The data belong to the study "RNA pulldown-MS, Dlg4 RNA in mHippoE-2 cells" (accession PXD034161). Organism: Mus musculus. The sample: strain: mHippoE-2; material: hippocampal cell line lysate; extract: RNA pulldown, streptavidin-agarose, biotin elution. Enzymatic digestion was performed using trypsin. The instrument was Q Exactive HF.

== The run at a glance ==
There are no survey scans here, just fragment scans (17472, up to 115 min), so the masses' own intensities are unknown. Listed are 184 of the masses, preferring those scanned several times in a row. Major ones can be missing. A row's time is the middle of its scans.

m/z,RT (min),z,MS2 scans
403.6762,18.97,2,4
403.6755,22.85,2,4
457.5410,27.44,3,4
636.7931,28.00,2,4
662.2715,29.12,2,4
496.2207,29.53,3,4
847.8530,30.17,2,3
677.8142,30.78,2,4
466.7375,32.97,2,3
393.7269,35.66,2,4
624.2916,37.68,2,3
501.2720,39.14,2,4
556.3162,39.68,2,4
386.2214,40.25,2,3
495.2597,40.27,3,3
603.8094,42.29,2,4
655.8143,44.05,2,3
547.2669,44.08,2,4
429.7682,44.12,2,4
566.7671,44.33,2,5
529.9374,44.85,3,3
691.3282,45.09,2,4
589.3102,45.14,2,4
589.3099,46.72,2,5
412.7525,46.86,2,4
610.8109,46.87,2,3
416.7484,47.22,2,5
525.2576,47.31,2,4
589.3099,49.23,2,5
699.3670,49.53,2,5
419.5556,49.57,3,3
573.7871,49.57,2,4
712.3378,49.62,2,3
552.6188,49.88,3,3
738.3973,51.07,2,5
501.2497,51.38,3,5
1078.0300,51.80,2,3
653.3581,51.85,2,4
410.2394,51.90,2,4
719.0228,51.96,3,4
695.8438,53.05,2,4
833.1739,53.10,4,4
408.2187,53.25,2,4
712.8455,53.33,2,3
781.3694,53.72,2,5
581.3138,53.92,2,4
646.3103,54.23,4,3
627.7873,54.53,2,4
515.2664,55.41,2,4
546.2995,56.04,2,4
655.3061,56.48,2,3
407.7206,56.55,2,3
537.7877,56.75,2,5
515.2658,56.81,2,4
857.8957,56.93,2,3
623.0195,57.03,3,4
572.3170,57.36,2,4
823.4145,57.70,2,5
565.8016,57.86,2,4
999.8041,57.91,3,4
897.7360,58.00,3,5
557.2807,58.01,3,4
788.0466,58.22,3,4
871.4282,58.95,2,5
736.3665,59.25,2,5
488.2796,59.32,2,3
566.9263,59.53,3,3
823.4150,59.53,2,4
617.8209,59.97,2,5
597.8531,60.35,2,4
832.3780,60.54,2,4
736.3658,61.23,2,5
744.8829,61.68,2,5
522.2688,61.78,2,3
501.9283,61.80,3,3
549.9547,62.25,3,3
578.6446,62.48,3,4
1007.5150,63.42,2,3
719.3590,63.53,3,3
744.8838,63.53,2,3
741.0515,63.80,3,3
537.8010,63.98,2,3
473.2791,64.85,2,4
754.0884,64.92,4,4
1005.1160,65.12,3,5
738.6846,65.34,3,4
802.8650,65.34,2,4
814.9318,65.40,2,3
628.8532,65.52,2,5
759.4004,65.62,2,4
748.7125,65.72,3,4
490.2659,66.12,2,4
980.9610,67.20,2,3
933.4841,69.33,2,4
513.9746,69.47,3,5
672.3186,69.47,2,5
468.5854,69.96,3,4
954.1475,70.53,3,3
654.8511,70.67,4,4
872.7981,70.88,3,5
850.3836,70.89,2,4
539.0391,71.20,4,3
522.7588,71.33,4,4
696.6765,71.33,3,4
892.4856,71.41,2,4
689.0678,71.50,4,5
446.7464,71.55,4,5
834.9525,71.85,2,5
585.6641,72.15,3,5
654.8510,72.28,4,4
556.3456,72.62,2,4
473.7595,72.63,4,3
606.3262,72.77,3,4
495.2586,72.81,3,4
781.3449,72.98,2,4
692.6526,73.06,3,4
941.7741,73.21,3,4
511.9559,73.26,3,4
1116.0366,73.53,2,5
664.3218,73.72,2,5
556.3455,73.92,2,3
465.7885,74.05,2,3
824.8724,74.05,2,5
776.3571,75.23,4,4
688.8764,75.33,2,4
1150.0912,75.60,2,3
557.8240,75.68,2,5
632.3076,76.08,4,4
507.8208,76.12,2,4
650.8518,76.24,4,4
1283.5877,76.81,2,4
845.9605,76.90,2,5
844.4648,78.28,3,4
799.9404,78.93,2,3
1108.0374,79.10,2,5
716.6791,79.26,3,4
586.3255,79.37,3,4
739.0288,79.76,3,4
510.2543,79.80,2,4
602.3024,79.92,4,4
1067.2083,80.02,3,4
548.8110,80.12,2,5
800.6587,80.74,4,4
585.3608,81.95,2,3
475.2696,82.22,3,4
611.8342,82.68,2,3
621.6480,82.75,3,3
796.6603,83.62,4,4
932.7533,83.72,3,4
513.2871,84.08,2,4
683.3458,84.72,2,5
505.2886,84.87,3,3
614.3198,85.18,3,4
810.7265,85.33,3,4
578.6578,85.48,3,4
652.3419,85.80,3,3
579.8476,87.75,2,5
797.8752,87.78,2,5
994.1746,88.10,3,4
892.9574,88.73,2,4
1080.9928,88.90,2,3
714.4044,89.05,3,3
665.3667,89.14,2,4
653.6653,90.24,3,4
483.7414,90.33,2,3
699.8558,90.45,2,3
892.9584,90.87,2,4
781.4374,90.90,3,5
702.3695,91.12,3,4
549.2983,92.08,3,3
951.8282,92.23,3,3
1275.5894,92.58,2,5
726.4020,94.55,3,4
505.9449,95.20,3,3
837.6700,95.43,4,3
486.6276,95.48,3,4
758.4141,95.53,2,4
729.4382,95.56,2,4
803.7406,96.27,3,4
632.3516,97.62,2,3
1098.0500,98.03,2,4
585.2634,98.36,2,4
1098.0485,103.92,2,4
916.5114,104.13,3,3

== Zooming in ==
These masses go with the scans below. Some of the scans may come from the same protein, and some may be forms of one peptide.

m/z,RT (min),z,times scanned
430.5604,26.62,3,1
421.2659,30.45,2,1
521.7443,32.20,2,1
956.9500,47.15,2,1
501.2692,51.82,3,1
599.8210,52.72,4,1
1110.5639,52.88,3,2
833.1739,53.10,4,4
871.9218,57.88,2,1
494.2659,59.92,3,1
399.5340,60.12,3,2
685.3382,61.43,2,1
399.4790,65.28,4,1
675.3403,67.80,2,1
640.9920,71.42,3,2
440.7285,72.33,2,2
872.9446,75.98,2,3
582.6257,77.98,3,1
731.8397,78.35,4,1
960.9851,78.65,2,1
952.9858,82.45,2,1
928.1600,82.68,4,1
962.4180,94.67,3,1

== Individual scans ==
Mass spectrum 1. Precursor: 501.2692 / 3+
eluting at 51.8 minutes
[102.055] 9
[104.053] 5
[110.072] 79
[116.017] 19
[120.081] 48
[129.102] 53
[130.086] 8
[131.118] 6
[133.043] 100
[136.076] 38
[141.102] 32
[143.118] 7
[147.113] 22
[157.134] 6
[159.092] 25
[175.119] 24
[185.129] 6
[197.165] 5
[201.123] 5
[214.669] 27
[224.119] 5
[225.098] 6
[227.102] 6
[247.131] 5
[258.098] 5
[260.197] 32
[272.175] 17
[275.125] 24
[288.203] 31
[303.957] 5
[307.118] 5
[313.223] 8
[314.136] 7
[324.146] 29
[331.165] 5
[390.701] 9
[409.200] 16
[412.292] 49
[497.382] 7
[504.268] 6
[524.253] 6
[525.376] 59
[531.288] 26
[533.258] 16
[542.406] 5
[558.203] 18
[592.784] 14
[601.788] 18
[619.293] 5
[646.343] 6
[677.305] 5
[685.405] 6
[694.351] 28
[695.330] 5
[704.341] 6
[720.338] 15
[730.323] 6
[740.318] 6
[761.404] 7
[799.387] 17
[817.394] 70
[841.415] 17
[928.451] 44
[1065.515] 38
Fragment annotation: {"y1": 147.113, "y2": 260.197, "y4": 504.268, "y5": 619.293, "y6": 720.338, "y7": 817.394, "y7²⁺": 409.200, "b3": 313.223, "b4": 412.292, "b5": 525.376, "b6": 685.405, "y1-H2O": 129.102, "y1-NH3": 130.086, "y7-H2O": 799.387, "a5": 497.382, "internal PTD": 314.136, "internal PTDED": 558.203, "immonium E": 102.055, "immonium C(cam)": 133.043}
Proposed peptide: KAIVIC[Carbamidomethyl]PTDEDLK (very strong)
Source protein: Heterogeneous nuclear ribonucleoprotein U-like protein 1 (Hnrnpul1, Q8VDM6)
Likely interfering peptide: IWHHSFYNELR (3+, m/z 501.25): y1 175.119, y2 288.203, y4 531.288, y5 694.351, y6 841.415, y7 928.451, y8 1065.515

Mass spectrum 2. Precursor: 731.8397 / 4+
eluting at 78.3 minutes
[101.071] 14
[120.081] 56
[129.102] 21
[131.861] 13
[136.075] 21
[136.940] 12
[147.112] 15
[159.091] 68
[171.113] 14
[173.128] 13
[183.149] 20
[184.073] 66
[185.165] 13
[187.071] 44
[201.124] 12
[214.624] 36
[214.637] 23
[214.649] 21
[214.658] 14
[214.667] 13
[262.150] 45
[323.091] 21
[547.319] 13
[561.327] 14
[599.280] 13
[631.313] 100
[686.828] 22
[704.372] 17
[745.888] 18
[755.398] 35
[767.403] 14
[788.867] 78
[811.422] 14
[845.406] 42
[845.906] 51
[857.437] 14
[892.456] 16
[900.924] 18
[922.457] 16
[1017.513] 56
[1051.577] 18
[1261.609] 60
Fragment annotation: {"y1": 147.112, "y6": 547.319, "y8": 767.403, "y12": 1261.609, "y12²⁺": 631.313, "y15²⁺": 788.867, "y16²⁺": 845.406, "b2": 171.113, "y1-H2O": 129.102, "y13-H2O²⁺": 686.828, "y17-NH3²⁺": 900.924, "internal SL-CO": 173.128, "internal GE": 187.071, "internal SL": 201.124, "immonium Q": 101.071, "immonium F": 120.081, "immonium Y": 136.075, "immonium W": 159.091, "y16²⁺ iso1": 845.906}
Proposed peptide: IGWSLDSC[Carbamidomethyl]STQLGEEPFSYGYGGTGKK (strong)
Source protein: Heterogeneous nuclear ribonucleoprotein U-like protein 1 (Hnrnpul1, Q8VDM6)

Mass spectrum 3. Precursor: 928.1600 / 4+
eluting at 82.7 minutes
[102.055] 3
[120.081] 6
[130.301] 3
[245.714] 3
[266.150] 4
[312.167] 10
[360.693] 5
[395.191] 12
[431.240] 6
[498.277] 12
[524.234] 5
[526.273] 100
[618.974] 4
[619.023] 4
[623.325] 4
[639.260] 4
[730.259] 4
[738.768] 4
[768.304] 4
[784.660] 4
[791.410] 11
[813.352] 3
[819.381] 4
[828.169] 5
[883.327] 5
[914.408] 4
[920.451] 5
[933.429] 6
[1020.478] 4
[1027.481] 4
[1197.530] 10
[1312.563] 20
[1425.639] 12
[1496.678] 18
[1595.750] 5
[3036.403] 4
Fragment annotation: {"y3": 431.240, "y6": 819.381, "y7": 933.429, "y9": 1197.530, "y10": 1312.563, "y11": 1425.639, "y12": 1496.678, "y13": 1595.750, "y17²⁺": 1020.478, "b5": 526.273, "b6": 623.325, "b6²⁺": 312.167, "b7²⁺": 360.693, "b8": 791.410, "b9": 920.451, "a5": 498.277, "internal PPA": 266.150, "internal PPAE": 395.191, "internal PPAEE": 524.234, "internal PPAEED": 639.260, "immonium E": 102.055, "immonium F": 120.081}
Proposed peptide: GRSPQPPAEEDEDDFDDTLVAIDTYNC[Carbamidomethyl]DLHFK (strong)
Source protein: Heterogeneous nuclear ribonucleoprotein U-like protein 1 (Hnrnpul1, Q8VDM6)

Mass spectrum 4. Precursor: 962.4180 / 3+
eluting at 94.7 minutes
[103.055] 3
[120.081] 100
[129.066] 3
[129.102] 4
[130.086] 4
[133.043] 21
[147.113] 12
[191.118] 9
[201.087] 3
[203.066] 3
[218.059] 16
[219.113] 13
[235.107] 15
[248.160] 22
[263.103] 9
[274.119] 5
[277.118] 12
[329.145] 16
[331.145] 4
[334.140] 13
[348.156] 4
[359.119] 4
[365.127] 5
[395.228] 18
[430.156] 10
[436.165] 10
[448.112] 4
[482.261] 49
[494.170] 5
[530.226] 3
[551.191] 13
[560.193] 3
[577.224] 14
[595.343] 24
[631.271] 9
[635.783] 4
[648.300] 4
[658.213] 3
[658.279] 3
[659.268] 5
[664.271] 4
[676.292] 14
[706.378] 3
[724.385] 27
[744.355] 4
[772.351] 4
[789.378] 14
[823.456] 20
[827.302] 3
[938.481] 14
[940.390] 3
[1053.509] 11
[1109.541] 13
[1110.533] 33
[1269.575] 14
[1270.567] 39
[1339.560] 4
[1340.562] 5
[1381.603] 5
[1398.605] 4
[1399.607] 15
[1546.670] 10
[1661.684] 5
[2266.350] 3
Fragment annotation: {"y1": 147.113, "y2": 248.160, "y3": 395.228, "y4": 482.261, "y5": 595.343, "y6": 724.385, "y7": 823.456, "y8": 938.481, "y9": 1053.509, "y10": 1110.533, "y11": 1270.567, "y11²⁺": 635.783, "y12": 1399.607, "y13": 1546.670, "y14": 1661.684, "b2": 219.113, "b3": 348.156, "b5": 577.224, "b6": 676.292, "b7": 789.378, "b12": 1339.560, "y1-H2O": 129.102, "y1-NH3": 130.086, "y6-H2O": 706.378, "y12-H2O": 1381.603, "b5-NH3": 560.193, "b6-H2O": 658.279, "b6-NH3": 659.268, "b7-NH3": 772.351, "a2": 191.118, "a6": 648.300, "internal AE": 201.087, "internal GC[Carbamidomethyl]": 218.059, "internal SF": 235.107, "internal DF": 263.103, "internal FE": 277.118, "internal NDV": 329.145, "internal IGC[Carbamidomethyl]": 331.145, "internal FAD": 334.140, "internal END": 359.119, "internal GC[Carbamidomethyl]F": 365.127, "internal AEND": 430.156, "internal GC[Carbamidomethyl]FA": 436.165, "internal C[Carbamidomethyl]GN[Deamidated]D": 448.112, "internal C[Carbamidomethyl]FAD": 494.170, "immonium F": 120.081, "immonium C(cam)": 133.043, "b12 iso1": 1340.562}
Proposed peptide: FAENDVIGC[Carbamidomethyl]FADFEC[Carbamidomethyl]GN[Deamidated]DVELSFTK (very strong)
Source protein: Heterogeneous nuclear ribonucleoprotein U-like protein 1 (Hnrnpul1, Q8VDM6)

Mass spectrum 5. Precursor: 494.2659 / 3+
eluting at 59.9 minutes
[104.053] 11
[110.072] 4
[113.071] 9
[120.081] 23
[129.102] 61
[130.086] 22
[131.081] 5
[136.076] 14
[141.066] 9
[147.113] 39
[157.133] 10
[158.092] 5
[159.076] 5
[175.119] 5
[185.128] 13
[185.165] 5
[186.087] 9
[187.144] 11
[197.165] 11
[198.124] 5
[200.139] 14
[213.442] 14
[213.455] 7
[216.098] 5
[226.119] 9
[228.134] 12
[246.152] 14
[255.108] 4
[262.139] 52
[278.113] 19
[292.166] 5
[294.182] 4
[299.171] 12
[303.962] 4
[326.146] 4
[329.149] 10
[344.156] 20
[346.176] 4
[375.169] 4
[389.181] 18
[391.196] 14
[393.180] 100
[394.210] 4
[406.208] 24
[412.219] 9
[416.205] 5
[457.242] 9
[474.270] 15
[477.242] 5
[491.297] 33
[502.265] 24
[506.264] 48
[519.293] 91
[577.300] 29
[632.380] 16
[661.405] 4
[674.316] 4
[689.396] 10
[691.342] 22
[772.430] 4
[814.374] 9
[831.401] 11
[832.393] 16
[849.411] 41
Fragment annotation: {"y1": 147.113, "y2": 262.139, "y3": 393.180, "y4": 506.264, "y5": 577.300, "y6": 691.342, "y6²⁺": 346.176, "y8": 849.411, "b2": 292.166, "b3": 406.208, "b4": 519.293, "b5": 632.380, "b6": 689.396, "y1-H2O": 129.102, "y1-NH3": 130.086, "y3-H2O": 375.169, "y6-NH3": 674.316, "y8-H2O": 831.401, "y8-NH3": 832.393, "y8-H2O²⁺": 416.205, "b3-NH3": 389.181, "b4-NH3": 502.265, "b7-H2O": 772.430, "a4": 491.297, "a6": 661.405, "internal GT-CO": 131.081, "internal GT-H2O": 141.066, "internal AI-CO": 157.133, "internal NA-CO": 158.092, "internal GT": 159.076, "internal AI": 185.128, "internal NA": 186.087, "internal NI-CO": 200.139, "internal TN": 216.098, "internal NI": 228.134, "internal YN": 278.113, "internal NAI": 299.171, "internal GTNA": 344.156, "internal YNI": 391.196, "immonium M": 104.053, "immonium Y": 136.076}
Proposed peptide: KYNILGTNAIMDK (very strong)
Source protein: Heterogeneous nuclear ribonucleoprotein U-like protein 1 (Hnrnpul1, Q8VDM6)

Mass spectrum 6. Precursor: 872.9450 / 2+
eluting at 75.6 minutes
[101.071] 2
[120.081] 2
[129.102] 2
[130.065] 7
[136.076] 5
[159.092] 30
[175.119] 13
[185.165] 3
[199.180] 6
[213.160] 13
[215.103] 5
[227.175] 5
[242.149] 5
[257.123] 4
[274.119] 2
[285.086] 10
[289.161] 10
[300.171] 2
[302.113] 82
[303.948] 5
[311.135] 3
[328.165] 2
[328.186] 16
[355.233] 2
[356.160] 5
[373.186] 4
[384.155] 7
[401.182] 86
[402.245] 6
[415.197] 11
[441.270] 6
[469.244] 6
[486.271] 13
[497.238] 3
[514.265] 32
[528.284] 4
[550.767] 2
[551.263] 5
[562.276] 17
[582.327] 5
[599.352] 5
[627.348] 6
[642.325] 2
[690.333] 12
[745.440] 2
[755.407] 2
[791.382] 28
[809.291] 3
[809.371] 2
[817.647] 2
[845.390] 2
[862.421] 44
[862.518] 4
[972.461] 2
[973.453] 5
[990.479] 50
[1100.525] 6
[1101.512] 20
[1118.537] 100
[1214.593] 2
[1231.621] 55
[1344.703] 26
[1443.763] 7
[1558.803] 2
Fragment annotation: {"y1": 175.119, "y2": 289.161, "y3": 402.245, "y4": 562.276, "y5": 690.333, "y6": 791.382, "y7": 862.421, "y8": 990.479, "y9": 1118.537, "y10": 1231.621, "y11": 1344.703, "y12": 1443.763, "y13": 1558.803, "b2": 302.113, "b3": 401.182, "b4": 514.265, "b5": 627.348, "b6": 755.407, "y7-NH3": 845.390, "y8-H2O": 972.461, "y8-NH3": 973.453, "y9-H2O": 1100.525, "y9-NH3": 1101.512, "y9-H2O²⁺": 550.767, "y9-NH3²⁺": 551.263, "y10-NH3": 1214.593, "a2": 274.119, "a3": 373.186, "a4": 486.271, "a5": 599.352, "internal VL-CO": 185.165, "internal LI-CO": 199.180, "internal VL": 213.160, "internal DV": 215.103, "internal LI": 227.175, "internal IQ": 242.149, "internal QQ": 257.123, "internal DVL": 328.186, "internal LIQ": 355.233, "internal DVLI": 441.270, "immonium Q": 101.071, "immonium W": 159.092}
Proposed peptide: WDVLIQQATQC[Carbamidomethyl]LNR (very strong)
Source protein: Heterogeneous nuclear ribonucleoprotein U-like protein 1 (Hnrnpul1, Q8VDM6)

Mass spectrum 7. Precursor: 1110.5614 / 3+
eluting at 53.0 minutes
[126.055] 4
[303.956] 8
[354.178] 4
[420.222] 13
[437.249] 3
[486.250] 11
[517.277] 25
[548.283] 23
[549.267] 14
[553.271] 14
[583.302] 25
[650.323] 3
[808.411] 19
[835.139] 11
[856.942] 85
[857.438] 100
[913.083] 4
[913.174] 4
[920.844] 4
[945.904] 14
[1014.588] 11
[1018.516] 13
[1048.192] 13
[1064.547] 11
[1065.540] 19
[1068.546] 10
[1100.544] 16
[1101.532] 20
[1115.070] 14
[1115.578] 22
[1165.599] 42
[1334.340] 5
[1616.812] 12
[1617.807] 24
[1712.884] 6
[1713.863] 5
Fragment annotation: {"y9²⁺": 486.250, "y10": 1068.546, "y11": 1165.599, "y11²⁺": 583.302, "y15²⁺": 808.411, "y16": 1712.884, "y16²⁺": 856.942, "y21²⁺": 1115.070, "b5": 553.271, "b6": 650.323, "b10": 1100.544, "b15": 1616.812, "b16": 1713.863, "internal PQQ": 354.178, "internal QPPP": 420.222, "internal PPPPQ": 517.277, "internal PPPQQ": 548.283, "y16²⁺ iso1": 857.438, "y21²⁺ iso1": 1115.578, "b15 iso1": 1617.807}
Proposed peptide: APQQQPPPQQPPPPQPPPQQPPPPPSYSPAR picked at isotope +1 (very weak) or APQQQPPPQQPPPPQ[Deamidated]PPPQQPPPPPSYSPAR (very weak) or APQQQPPPQQPPPPQPPPQQ[Deamidated]PPPPPSYSPAR (very weak) or APQQQPPPQQ[Deamidated]PPPPQPPPQQPPPPPSYSPAR (very weak)
Source protein: Heterogeneous nuclear ribonucleoprotein U-like protein 1 (Hnrnpul1, Q8VDM6), if the peptide is right

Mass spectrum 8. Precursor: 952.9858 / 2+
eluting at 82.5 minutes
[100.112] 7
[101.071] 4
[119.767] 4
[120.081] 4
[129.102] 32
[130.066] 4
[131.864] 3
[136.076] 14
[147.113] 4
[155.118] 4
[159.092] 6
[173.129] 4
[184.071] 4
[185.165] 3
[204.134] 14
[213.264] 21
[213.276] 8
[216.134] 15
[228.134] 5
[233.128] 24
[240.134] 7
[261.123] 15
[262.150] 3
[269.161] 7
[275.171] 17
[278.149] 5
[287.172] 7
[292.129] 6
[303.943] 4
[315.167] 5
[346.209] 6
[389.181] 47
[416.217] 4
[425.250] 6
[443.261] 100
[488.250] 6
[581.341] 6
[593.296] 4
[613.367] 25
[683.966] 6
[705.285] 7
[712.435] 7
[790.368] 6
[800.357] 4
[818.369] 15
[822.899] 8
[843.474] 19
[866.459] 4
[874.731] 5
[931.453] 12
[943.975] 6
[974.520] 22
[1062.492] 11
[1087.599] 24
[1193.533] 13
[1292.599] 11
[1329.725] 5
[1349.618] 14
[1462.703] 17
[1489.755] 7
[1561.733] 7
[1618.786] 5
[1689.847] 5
Fragment annotation: {"y1": 147.113, "y2": 204.134, "y3": 275.171, "y4": 346.209, "y5": 443.261, "y7": 613.367, "y8": 712.435, "y9": 843.474, "y10": 974.520, "y11": 1087.599, "y13": 1329.725, "y14": 1489.755, "y15": 1618.786, "y16": 1689.847, "b2": 216.134, "b3": 287.172, "b4": 416.217, "b6": 705.285, "b7": 818.369, "b8": 931.453, "b9": 1062.492, "b10": 1193.533, "b11": 1292.599, "b12": 1349.618, "b13": 1462.703, "y1-H2O": 129.102, "b3-H2O": 269.161, "b7-H2O": 800.357, "precursor-H2O²⁺": 943.975, "internal PAA": 240.134}
Proposed peptide: SKAEC[Carbamidomethyl]EILMMVGLPAAGK (very strong)
Source protein: Heterogeneous nuclear ribonucleoprotein U-like protein 1 (Hnrnpul1, Q8VDM6)

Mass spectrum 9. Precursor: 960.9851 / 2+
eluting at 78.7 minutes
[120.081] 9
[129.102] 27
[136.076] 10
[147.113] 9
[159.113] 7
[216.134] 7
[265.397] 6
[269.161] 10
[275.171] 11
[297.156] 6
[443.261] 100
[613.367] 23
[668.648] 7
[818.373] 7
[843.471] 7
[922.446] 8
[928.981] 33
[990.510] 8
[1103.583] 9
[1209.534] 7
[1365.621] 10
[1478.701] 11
Relative to scan 8, this peptide measures about 16.00 Da heavier. Recurring here: scan 8's b2, b7, y1, y3, y5, y7 and y9. Shifted by that mass: scan 8's b10 to 1209.534, b12 to 1365.621, b13 to 1478.701, y10 to 990.510.
Fragment annotation: {"y1": 147.113, "y3": 275.171, "y5": 443.261, "y7": 613.367, "y9": 843.471, "y10": 990.510, "b2": 216.134, "b7": 818.373, "b10": 1209.534, "b12": 1365.621, "b13": 1478.701, "y1-H2O": 129.102, "b3-H2O": 269.161, "precursor-CH4SO²⁺": 928.981, "internal PAAG": 297.156}
Proposed peptide: SKAEC[Carbamidomethyl]EILM[Oxidation]MVGLPAAGK (strong) or SKAEC[Carbamidomethyl]EILMM[Oxidation]VGLPAAGK (very weak)
Localization is not certain.
Source protein: Heterogeneous nuclear ribonucleoprotein U-like protein 1 (Hnrnpul1, Q8VDM6)

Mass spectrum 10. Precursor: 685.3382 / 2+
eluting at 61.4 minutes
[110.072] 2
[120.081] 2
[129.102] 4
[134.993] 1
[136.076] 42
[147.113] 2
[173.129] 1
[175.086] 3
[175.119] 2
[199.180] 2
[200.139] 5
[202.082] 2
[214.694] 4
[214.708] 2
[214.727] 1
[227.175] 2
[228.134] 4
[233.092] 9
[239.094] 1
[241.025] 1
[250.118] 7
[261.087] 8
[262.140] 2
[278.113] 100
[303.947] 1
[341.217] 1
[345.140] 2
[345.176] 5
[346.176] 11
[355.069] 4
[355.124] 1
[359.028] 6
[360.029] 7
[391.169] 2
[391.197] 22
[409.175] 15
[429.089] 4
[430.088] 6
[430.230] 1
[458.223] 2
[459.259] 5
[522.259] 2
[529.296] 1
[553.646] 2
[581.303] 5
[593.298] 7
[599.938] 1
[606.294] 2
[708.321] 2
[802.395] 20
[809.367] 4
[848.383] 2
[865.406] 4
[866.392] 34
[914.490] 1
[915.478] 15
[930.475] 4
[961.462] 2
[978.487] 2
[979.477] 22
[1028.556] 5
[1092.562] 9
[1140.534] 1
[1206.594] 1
Fragment annotation: {"y1": 147.113, "y2": 262.140, "y3": 409.175, "y4": 522.259, "y5": 593.298, "y6": 708.321, "y7": 809.367, "y8": 866.392, "y9": 979.477, "y10": 1092.562, "y11": 1206.594, "b2": 278.113, "b3": 391.197, "y1-H2O": 129.102, "y3-CH4SO": 345.176, "y5-CH4SO": 529.296, "y8-CH4SO": 802.395, "y8-H2O": 848.383, "y9-CH4SO": 915.478, "y9-H2O": 961.462, "y10-CH4SO": 1028.556, "b2-NH3": 261.087, "a2": 250.118, "internal IL-CO": 199.180, "internal NI-CO": 200.139, "internal IL": 227.175, "internal NI": 228.134, "internal NIL": 341.217, "internal GTN[Deamidated]A": 345.140, "immonium Y": 136.076}
Proposed peptide: YNILGTN[Deamidated]AIM[Oxidation]DK (very strong)
Source protein: Heterogeneous nuclear ribonucleoprotein U-like protein 1 (Hnrnpul1, Q8VDM6)

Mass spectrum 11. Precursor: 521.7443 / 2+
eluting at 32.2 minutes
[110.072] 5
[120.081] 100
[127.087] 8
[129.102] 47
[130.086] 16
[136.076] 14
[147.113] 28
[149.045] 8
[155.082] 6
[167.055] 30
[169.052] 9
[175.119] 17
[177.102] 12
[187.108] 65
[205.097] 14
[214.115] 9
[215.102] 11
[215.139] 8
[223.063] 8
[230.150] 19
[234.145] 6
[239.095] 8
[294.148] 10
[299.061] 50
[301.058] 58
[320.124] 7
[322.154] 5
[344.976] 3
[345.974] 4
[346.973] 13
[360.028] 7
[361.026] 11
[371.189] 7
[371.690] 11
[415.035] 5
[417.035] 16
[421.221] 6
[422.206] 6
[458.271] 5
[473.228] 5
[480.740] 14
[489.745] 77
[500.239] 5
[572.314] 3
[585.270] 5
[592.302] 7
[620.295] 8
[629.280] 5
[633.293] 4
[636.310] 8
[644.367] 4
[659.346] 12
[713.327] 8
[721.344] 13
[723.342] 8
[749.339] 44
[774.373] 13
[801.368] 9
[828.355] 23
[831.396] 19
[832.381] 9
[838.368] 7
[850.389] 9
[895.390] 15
Fragment annotation: {"y1": 147.113, "y2": 294.148, "b4": 473.228, "b5": 620.295, "b6": 749.339, "y1-H2O": 129.102, "y1-NH3": 130.086, "y2-CH4SO": 230.150, "b7-CH4SO": 832.381, "a5": 592.302, "a6": 721.344, "precursor-CH4SO²⁺": 489.745, "immonium F": 120.081}
Proposed peptide: GRVC[Carbamidomethyl]FEM[Oxidation]K (very strong)
Source protein: Heterogeneous nuclear ribonucleoprotein U-like protein 1 (Hnrnpul1, Q8VDM6)

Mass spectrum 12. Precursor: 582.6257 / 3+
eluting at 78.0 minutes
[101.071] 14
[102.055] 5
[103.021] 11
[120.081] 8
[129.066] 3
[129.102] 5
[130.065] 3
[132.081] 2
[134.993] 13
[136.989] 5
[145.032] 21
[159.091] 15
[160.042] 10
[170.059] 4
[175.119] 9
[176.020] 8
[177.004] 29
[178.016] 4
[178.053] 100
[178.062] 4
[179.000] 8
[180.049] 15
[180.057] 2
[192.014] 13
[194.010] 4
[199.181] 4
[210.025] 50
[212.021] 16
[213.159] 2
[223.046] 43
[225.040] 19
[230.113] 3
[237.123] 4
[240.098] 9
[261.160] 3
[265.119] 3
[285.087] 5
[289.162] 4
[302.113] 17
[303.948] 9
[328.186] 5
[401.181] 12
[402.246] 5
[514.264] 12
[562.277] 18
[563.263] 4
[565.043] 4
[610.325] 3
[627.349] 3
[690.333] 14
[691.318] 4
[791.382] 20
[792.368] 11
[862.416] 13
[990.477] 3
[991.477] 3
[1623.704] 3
Fragment annotation: {"y1": 175.119, "y2": 289.162, "y3": 402.246, "y4": 562.277, "y5": 690.333, "y6": 791.382, "y7": 862.416, "y8": 990.477, "b2": 302.113, "b3": 401.181, "b4": 514.264, "b5": 627.349, "internal DVL": 328.186, "immonium Q": 101.071, "immonium W": 159.091, "y8 iso1": 991.477}
Proposed peptide: WDVLIQ[Deamidated]QATQC[Carbamidomethyl]LNR (very weak) or WDVLIQQ[Deamidated]ATQC[Carbamidomethyl]LNR (very weak)
Localization is not certain.
Source protein: Heterogeneous nuclear ribonucleoprotein U-like protein 1 (Hnrnpul1, Q8VDM6), if the peptide is right

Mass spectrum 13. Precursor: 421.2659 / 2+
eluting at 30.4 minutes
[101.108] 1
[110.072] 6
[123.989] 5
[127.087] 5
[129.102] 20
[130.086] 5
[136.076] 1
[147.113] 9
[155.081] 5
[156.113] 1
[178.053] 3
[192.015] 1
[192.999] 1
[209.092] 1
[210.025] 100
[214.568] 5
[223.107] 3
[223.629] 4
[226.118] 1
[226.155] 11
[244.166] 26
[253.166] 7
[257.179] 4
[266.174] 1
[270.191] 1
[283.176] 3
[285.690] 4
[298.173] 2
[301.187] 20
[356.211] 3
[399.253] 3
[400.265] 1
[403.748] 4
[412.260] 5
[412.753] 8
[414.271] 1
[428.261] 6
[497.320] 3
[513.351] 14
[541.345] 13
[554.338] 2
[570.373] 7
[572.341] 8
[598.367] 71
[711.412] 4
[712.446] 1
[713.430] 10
Fragment annotation: {"y1": 147.113, "y2": 244.166, "y3": 301.187, "y4": 414.271, "y6": 572.341, "b2": 270.191, "b4": 428.261, "b5": 541.345, "b6": 598.367, "y1-H2O": 129.102, "y1-NH3": 130.086, "y2-H2O": 226.155, "y3-H2O": 283.176, "y7-NH3": 711.412, "y7-NH3²⁺": 356.211, "b2-NH3": 253.166, "a4": 400.265, "a5": 513.351, "a6": 570.373, "precursor-H2O²⁺": 412.260, "precursor-NH3²⁺": 412.753, "internal GP-CO": 127.087, "internal GP": 155.081, "immonium K": 101.108}
Proposed peptide: IRGTIGPK (very strong)
Source protein: Heterogeneous nuclear ribonucleoprotein U-like protein 1 (Hnrnpul1, Q8VDM6)

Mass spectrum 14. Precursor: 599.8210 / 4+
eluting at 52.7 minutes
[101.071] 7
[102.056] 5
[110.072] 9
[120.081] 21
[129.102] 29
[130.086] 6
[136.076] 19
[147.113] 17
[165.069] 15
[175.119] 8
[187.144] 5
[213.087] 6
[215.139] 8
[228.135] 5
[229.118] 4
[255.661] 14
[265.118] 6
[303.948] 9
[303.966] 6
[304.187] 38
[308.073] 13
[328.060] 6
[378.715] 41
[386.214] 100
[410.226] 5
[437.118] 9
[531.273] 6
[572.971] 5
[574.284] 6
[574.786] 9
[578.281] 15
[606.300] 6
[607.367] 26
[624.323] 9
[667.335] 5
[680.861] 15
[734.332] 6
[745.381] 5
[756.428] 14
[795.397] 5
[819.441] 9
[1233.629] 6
Fragment annotation: {"y1": 175.119, "y4²⁺": 255.661, "y5": 607.367, "y5²⁺": 304.187, "y7": 819.441, "y7²⁺": 410.226, "y11": 1233.629, "b2": 228.135, "immonium E": 102.056, "immonium H": 110.072}
Proposed peptide: INEEISVKHLPSTEPDPHVVR (strong)
Source protein: Heterogeneous nuclear ribonucleoprotein U-like protein 1 (Hnrnpul1, Q8VDM6)

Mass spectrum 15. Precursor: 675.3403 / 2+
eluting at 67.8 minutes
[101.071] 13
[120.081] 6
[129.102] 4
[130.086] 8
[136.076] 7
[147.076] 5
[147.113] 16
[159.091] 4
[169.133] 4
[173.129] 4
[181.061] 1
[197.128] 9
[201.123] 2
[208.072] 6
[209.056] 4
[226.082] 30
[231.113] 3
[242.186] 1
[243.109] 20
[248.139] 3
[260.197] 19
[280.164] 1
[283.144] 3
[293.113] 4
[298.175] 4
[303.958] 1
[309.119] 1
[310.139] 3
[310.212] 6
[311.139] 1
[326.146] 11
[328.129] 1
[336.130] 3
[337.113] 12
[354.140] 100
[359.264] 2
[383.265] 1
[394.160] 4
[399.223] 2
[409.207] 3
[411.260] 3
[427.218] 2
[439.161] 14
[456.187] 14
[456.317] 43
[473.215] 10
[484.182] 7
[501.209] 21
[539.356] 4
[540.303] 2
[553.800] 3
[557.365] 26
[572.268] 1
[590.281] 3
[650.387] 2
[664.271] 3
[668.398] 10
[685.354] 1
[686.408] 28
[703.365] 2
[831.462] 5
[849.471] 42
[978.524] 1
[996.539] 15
Fragment annotation: {"y1": 147.113, "y2": 260.197, "y3": 359.264, "y4": 456.317, "y5": 557.365, "y6": 686.408, "y7": 849.471, "y8": 996.539, "b2": 226.082, "b3": 354.140, "b4": 501.209, "b5": 664.271, "y1-H2O": 129.102, "y1-NH3": 130.086, "y2-H2O": 242.186, "y5-H2O": 539.356, "y6-H2O": 668.398, "y7-H2O": 831.462, "y8-H2O": 978.524, "y9-H2O²⁺": 553.800, "b2-H2O": 208.072, "b2-NH3": 209.056, "b3-H2O": 336.130, "b3-NH3": 337.113, "b4-NH3": 484.182, "a3": 326.146, "a4": 473.215, "internal PV-CO": 169.133, "internal PV": 197.128, "internal NQ": 243.109, "internal TPV-H2O": 280.164, "internal FY-CO": 283.144, "internal YE": 293.113, "internal TPV": 298.175, "internal PVI": 310.212, "internal FY": 311.139, "internal YET": 394.160, "internal TPVI": 411.260, "internal ETPV": 427.218, "immonium Q": 101.071, "immonium F": 120.081, "immonium Y": 136.076}
Proposed peptide: [Gln->pyro-Glu]-QNQFYETPVIK (very strong)
Source protein: Heterogeneous nuclear ribonucleoprotein U-like protein 1 (Hnrnpul1, Q8VDM6)

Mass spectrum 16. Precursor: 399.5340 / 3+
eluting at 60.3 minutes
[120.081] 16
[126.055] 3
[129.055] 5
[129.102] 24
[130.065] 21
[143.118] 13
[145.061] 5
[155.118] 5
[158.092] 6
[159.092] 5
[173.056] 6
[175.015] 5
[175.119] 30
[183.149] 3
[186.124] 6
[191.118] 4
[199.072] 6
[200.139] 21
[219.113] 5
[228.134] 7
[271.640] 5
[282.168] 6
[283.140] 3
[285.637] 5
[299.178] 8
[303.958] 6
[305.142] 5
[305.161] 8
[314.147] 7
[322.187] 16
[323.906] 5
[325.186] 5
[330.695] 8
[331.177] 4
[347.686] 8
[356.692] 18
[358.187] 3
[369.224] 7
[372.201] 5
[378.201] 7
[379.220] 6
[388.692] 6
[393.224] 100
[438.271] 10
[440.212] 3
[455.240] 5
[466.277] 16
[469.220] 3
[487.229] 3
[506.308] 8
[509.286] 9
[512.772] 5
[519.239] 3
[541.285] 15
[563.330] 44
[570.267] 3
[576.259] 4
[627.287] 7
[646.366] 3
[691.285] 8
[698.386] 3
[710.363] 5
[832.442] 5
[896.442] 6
Fragment annotation: {"y1": 175.119, "y2": 322.187, "y3": 393.224, "y4": 506.308, "y5": 563.330, "y5²⁺": 282.168, "y6": 710.363, "y7": 896.442, "y8²⁺": 512.772, "y9²⁺": 541.285, "b2": 173.056, "b4": 487.229, "b6": 691.285, "y1-NH3": 158.092, "y2-NH3": 305.161, "y6-CH4SO": 646.366, "y7-CH4SO": 832.442, "y7-NH3²⁺": 440.212, "y9-CH4SO²⁺": 509.286, "b3-H2O": 283.140, "b4-H2O": 469.220, "b5-CH4SO": 570.267, "b6-CH4SO": 627.287, "a2": 145.061, "precursor-CH4SO³⁺": 378.201, "internal GK": 186.124, "internal AF-CO": 191.118, "internal AF": 219.113, "internal GKW": 372.201, "internal GKWM[Oxidation]": 519.239, "immonium F": 120.081, "immonium W": 159.092}
Proposed peptide: N[Deamidated]GKWM[Oxidation]GIAFR (very strong)
Source protein: Heterogeneous nuclear ribonucleoprotein U-like protein 1 (Hnrnpul1, Q8VDM6)

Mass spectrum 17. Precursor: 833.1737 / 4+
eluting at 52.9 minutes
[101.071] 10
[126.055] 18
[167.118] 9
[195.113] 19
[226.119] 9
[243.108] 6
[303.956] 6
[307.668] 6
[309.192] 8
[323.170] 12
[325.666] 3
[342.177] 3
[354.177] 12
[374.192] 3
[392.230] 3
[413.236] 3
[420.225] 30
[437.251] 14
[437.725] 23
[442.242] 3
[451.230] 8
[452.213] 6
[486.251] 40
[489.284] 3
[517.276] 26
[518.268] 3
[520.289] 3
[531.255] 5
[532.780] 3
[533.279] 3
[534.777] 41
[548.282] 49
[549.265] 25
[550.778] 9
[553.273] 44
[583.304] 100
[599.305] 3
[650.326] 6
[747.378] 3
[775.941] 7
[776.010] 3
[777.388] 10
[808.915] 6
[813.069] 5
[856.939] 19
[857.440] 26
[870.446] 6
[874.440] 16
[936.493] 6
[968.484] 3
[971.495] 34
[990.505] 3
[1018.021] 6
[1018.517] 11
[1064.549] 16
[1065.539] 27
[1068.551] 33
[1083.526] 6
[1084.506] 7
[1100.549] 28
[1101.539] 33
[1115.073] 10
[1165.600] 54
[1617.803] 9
Fragment annotation: {"y7": 777.388, "y8": 874.440, "y8²⁺": 437.725, "y9": 971.495, "y9²⁺": 486.251, "y10": 1068.551, "y10²⁺": 534.777, "y11": 1165.600, "y11²⁺": 583.304, "y16²⁺": 856.939, "y19²⁺": 1018.021, "y21²⁺": 1115.073, "b5": 553.273, "b6": 650.326, "b7": 747.378, "b10": 1100.549, "b10-NH3": 1083.526, "internal PP-CO": 167.118, "internal PP": 195.113, "internal PQ": 226.119, "internal QPP": 323.170, "internal PQQ": 354.177, "internal QPPP": 420.225, "internal QQPP": 451.230, "internal PPPPQ": 517.276, "internal PPPQQ": 548.282, "immonium Q": 101.071, "y16²⁺ iso1": 857.440, "y19²⁺ iso1": 1018.517}
Proposed peptide: APQQQPPPQQPPPPQPPPQQPPPPPSYSPAR picked at isotope +1 (moderate)
Source protein: Heterogeneous nuclear ribonucleoprotein U-like protein 1 (Hnrnpul1, Q8VDM6), if the peptide is right

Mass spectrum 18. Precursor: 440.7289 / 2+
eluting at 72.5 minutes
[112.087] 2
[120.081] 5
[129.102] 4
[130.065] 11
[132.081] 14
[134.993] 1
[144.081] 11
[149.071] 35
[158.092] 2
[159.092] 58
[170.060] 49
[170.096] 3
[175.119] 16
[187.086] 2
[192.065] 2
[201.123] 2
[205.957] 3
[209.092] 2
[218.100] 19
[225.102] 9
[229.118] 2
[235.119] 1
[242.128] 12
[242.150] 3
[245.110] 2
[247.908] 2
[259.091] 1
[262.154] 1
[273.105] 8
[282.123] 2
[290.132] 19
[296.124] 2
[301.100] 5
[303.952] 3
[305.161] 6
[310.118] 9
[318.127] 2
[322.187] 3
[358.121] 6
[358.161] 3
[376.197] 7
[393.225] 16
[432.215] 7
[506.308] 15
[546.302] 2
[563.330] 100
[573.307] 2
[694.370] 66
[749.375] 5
Against scan 16, the neutral mass is about 316.14 Da lighter. Recurring here: scan 16's y1, y2, y3, y4 and y5.
Fragment annotation: {"y1": 175.119, "y2": 322.187, "y3": 393.225, "y4": 506.308, "y5": 563.330, "y6": 694.370, "b2": 318.127, "y1-NH3": 158.092, "y2-NH3": 305.161, "y3-NH3": 376.197, "y5-NH3": 546.302, "a2": 290.132, "precursor-NH3²⁺": 432.215, "internal GIA": 242.150, "immonium R-NH3": 112.087, "immonium F": 120.081, "immonium W": 159.092}
Proposed peptide: WMGIAFR (very strong)
Source protein: Heterogeneous nuclear ribonucleoprotein U-like protein 1 (Hnrnpul1, Q8VDM6)

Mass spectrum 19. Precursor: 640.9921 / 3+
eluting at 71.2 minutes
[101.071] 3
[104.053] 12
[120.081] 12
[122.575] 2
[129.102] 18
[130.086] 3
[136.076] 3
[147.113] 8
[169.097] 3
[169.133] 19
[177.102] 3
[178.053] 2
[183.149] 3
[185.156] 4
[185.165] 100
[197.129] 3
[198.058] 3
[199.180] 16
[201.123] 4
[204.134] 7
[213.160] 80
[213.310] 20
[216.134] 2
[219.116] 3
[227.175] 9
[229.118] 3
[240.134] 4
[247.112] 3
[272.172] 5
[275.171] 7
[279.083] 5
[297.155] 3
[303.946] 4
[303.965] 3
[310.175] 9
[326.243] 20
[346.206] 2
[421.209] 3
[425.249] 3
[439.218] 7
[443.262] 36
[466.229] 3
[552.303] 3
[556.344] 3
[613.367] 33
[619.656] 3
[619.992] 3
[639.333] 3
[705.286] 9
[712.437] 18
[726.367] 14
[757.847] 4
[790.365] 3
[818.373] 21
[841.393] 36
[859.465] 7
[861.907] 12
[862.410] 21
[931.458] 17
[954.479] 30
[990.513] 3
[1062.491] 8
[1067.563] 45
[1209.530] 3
The same neutral mass as scan 9, at another charge, but 7 min earlier. A modification may sit on another residue here, which would move the fragments between the two sites. The peaks in common include scan 9's b2, b7, b10, y1, y3, y5, y7 and y10.
Fragment annotation: {"y1": 147.113, "y2": 204.134, "y3": 275.171, "y4": 346.206, "y5": 443.262, "y6": 556.344, "y7": 613.367, "y8": 712.437, "y9": 859.465, "y10": 990.513, "y11²⁺": 552.303, "b2": 216.134, "b6": 705.286, "b7": 818.373, "b8": 931.458, "b8²⁺": 466.229, "b9": 1062.491, "b10": 1209.530, "y1-H2O": 129.102, "y1-NH3": 130.086, "precursor-CH4SO³⁺": 619.656, "internal PAA": 240.134, "internal PAAG": 297.155, "immonium M": 104.053, "precursor-CH4SO³⁺ iso1": 619.992}
Proposed peptide: SKAEC[Carbamidomethyl]EILMM[Oxidation]VGLPAAGK (very strong)
Source protein: Heterogeneous nuclear ribonucleoprotein U-like protein 1 (Hnrnpul1, Q8VDM6)
Likely interfering peptide: IVLLDSSLEYK (2+, m/z 640.36): b2 213.160, y2 310.175, b3 326.243, y3 439.218, y5 639.333, y6 726.367, y7 841.393, y8 954.479, y9 1067.563

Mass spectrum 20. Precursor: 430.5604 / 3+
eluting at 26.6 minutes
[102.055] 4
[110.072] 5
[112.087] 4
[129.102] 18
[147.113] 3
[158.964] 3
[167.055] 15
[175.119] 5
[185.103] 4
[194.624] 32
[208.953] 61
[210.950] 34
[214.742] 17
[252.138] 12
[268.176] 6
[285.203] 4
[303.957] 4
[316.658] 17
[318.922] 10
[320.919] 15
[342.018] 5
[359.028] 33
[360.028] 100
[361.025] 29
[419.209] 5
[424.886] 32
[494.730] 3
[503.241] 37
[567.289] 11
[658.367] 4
Fragment annotation: {"y1": 175.119, "y3²⁺": 194.624, "y4²⁺": 252.138, "y5²⁺": 316.658, "y8²⁺": 503.241, "b2": 285.203, "b5": 658.367, "y8-NH3²⁺": 494.730, "b2-NH3": 268.176, "precursor-NH3³⁺": 424.886, "immonium E": 102.055, "immonium R-NH3": 112.087}
Proposed peptide: KRPFEEN[Deamidated]RGR (very strong)
Source protein: Heterogeneous nuclear ribonucleoprotein U-like protein 1 (Hnrnpul1, Q8VDM6)

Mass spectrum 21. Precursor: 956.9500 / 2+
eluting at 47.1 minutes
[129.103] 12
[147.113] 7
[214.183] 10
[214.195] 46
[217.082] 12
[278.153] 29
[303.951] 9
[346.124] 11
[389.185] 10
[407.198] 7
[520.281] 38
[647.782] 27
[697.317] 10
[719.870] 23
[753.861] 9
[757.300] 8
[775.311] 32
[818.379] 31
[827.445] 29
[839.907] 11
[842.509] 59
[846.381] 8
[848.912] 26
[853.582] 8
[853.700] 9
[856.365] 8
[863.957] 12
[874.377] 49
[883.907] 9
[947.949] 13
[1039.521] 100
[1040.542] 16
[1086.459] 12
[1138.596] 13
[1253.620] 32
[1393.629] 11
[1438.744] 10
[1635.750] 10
Fragment annotation: {"y1": 147.113, "y2": 278.153, "y3": 407.198, "y4": 520.281, "y7": 827.445, "y9": 1039.521, "y10": 1138.596, "y11": 1253.620, "y13": 1438.744, "y13²⁺": 719.870, "y15²⁺": 848.912, "b2": 217.082, "b3": 346.124, "b7": 775.311, "b8": 874.377, "b10": 1086.459, "b12²⁺": 647.782, "b13": 1393.629, "b13²⁺": 697.317, "b14²⁺": 753.861, "b15": 1635.750, "b15²⁺": 818.379, "b16²⁺": 883.907, "y1-H2O": 129.103, "y3-H2O": 389.185, "y15-H2O²⁺": 839.907, "b7-H2O": 757.300, "b8-H2O": 856.365, "a8": 846.381, "precursor-H2O²⁺": 947.949}
Proposed peptide: TDEEGKDVPDHAVLEMK (very strong)
Source protein: Heterogeneous nuclear ribonucleoprotein U-like protein 1 (Hnrnpul1, Q8VDM6)

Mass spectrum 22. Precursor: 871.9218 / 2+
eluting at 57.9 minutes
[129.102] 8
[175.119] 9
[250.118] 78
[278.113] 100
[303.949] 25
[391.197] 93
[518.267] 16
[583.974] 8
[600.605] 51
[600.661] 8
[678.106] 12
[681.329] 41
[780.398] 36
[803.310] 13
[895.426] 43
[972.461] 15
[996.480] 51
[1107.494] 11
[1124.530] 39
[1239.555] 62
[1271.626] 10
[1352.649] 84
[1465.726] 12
Fragment annotation: {"y1": 175.119, "y5": 518.267, "y6": 681.329, "y7": 780.398, "y8": 895.426, "y9": 996.480, "y10": 1124.530, "y11": 1239.555, "y12": 1352.649, "y13": 1465.726, "b2": 278.113, "b3": 391.197, "a2": 250.118}
Proposed peptide: NYILDQTN[Deamidated]VYGSAQR (very strong)
Source protein: Heterogeneous nuclear ribonucleoprotein U-like protein 1 (Hnrnpul1, Q8VDM6)

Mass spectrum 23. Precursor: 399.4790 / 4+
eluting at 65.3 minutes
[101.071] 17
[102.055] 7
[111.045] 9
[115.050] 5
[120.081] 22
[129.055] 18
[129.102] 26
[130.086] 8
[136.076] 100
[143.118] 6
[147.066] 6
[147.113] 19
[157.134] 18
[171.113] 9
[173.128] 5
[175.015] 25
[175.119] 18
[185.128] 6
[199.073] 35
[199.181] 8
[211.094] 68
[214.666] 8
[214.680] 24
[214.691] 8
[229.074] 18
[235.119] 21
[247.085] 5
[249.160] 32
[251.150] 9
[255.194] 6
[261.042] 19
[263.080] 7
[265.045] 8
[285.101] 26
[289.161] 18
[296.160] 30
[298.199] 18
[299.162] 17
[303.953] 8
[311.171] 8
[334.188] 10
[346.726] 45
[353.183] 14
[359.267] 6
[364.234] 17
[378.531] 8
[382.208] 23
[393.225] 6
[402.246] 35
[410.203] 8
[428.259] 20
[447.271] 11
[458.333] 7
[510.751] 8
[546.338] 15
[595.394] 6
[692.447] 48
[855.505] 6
Fragment annotation: {"y1": 147.113, "y3": 359.267, "y4": 458.333, "y5": 595.394, "y5²⁺": 298.199, "y6": 692.447, "y6²⁺": 346.726, "y7": 855.505, "y7²⁺": 428.259, "y1-H2O": 129.102, "y1-NH3": 130.086, "b3-H2O": 296.160, "b4-H2O": 353.183, "b5-H2O": 410.203, "a1": 102.055, "internal PHV": 334.188, "internal PHVL": 447.271, "internal PHVLV": 546.338, "immonium Q": 101.071, "immonium Y": 136.076}
Proposed peptide: EALGGQALYPHVLVK (strong)
Source protein: Heterogeneous nuclear ribonucleoprotein U-like protein 1 (Hnrnpul1, Q8VDM6)

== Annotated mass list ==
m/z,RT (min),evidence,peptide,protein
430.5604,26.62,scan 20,KRPFEEN[Deamidated]RGR,Hnrnpul1
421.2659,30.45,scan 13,IRGTIGPK,Hnrnpul1
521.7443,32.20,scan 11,GRVC[Carbamidomethyl]FEM[Oxidation]K,Hnrnpul1
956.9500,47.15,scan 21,TDEEGKDVPDHAVLEMK,Hnrnpul1
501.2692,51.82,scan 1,KAIVIC[Carbamidomethyl]PTDEDLK,Hnrnpul1
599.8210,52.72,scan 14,INEEISVKHLPSTEPDPHVVR,Hnrnpul1
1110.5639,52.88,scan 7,APQQQPPPQQPPPPQPPPQQPPPPPSYSPAR picked at isotope +1 (only a guess),"Hnrnpul1, if the peptide is right"
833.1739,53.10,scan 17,APQQQPPPQQPPPPQPPPQQPPPPPSYSPAR picked at isotope +1 (uncertain),"Hnrnpul1, if the peptide is right"
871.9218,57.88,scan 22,NYILDQTN[Deamidated]VYGSAQR,Hnrnpul1
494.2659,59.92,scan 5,KYNILGTNAIMDK,Hnrnpul1
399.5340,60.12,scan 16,N[Deamidated]GKWM[Oxidation]GIAFR,Hnrnpul1
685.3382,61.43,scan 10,YNILGTN[Deamidated]AIM[Oxidation]DK,Hnrnpul1
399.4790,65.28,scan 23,EALGGQALYPHVLVK,Hnrnpul1
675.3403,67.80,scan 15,[Gln->pyro-Glu]-QNQFYETPVIK,Hnrnpul1
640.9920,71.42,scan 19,SKAEC[Carbamidomethyl]EILMM[Oxidation]VGLPAAGK,Hnrnpul1
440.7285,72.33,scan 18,WMGIAFR,Hnrnpul1
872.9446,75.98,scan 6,WDVLIQQATQC[Carbamidomethyl]LNR,Hnrnpul1
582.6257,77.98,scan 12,WDVLIQ[Deamidated]QATQC[Carbamidomethyl]LNR (only a guess),"Hnrnpul1, if the peptide is right"
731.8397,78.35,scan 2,IGWSLDSC[Carbamidomethyl]STQLGEEPFSYGYGGTGKK,Hnrnpul1
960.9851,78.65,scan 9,SKAEC[Carbamidomethyl]EILM[Oxidation]MVGLPAAGK (site uncertain),Hnrnpul1
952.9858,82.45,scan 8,SKAEC[Carbamidomethyl]EILMMVGLPAAGK,Hnrnpul1
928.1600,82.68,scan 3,GRSPQPPAEEDEDDFDDTLVAIDTYNC[Carbamidomethyl]DLHFK,Hnrnpul1
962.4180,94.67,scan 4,FAENDVIGC[Carbamidomethyl]FADFEC[Carbamidomethyl]GN[Deamidated]DVELSFTK,Hnrnpul1

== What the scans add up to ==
- Scans 1, 2, 3, 4, 5, 6, 8, 9, 10, 11, 13, 14, 15, 16, 18, 19, 20, 21, 22 and 23: 18 peptides of Heterogeneous nuclear ribonucleoprotein U-like protein 1 (Hnrnpul1, Q8VDM6). These scans cover residues 107-117, 173-182, 193-224, 256-311, 324-358, 362-376, 410-435, 450-462, 478-491, 502-516, 528-540 and 547-563 of its 859 residues. Scans 7, 12 and 17 may belong here too.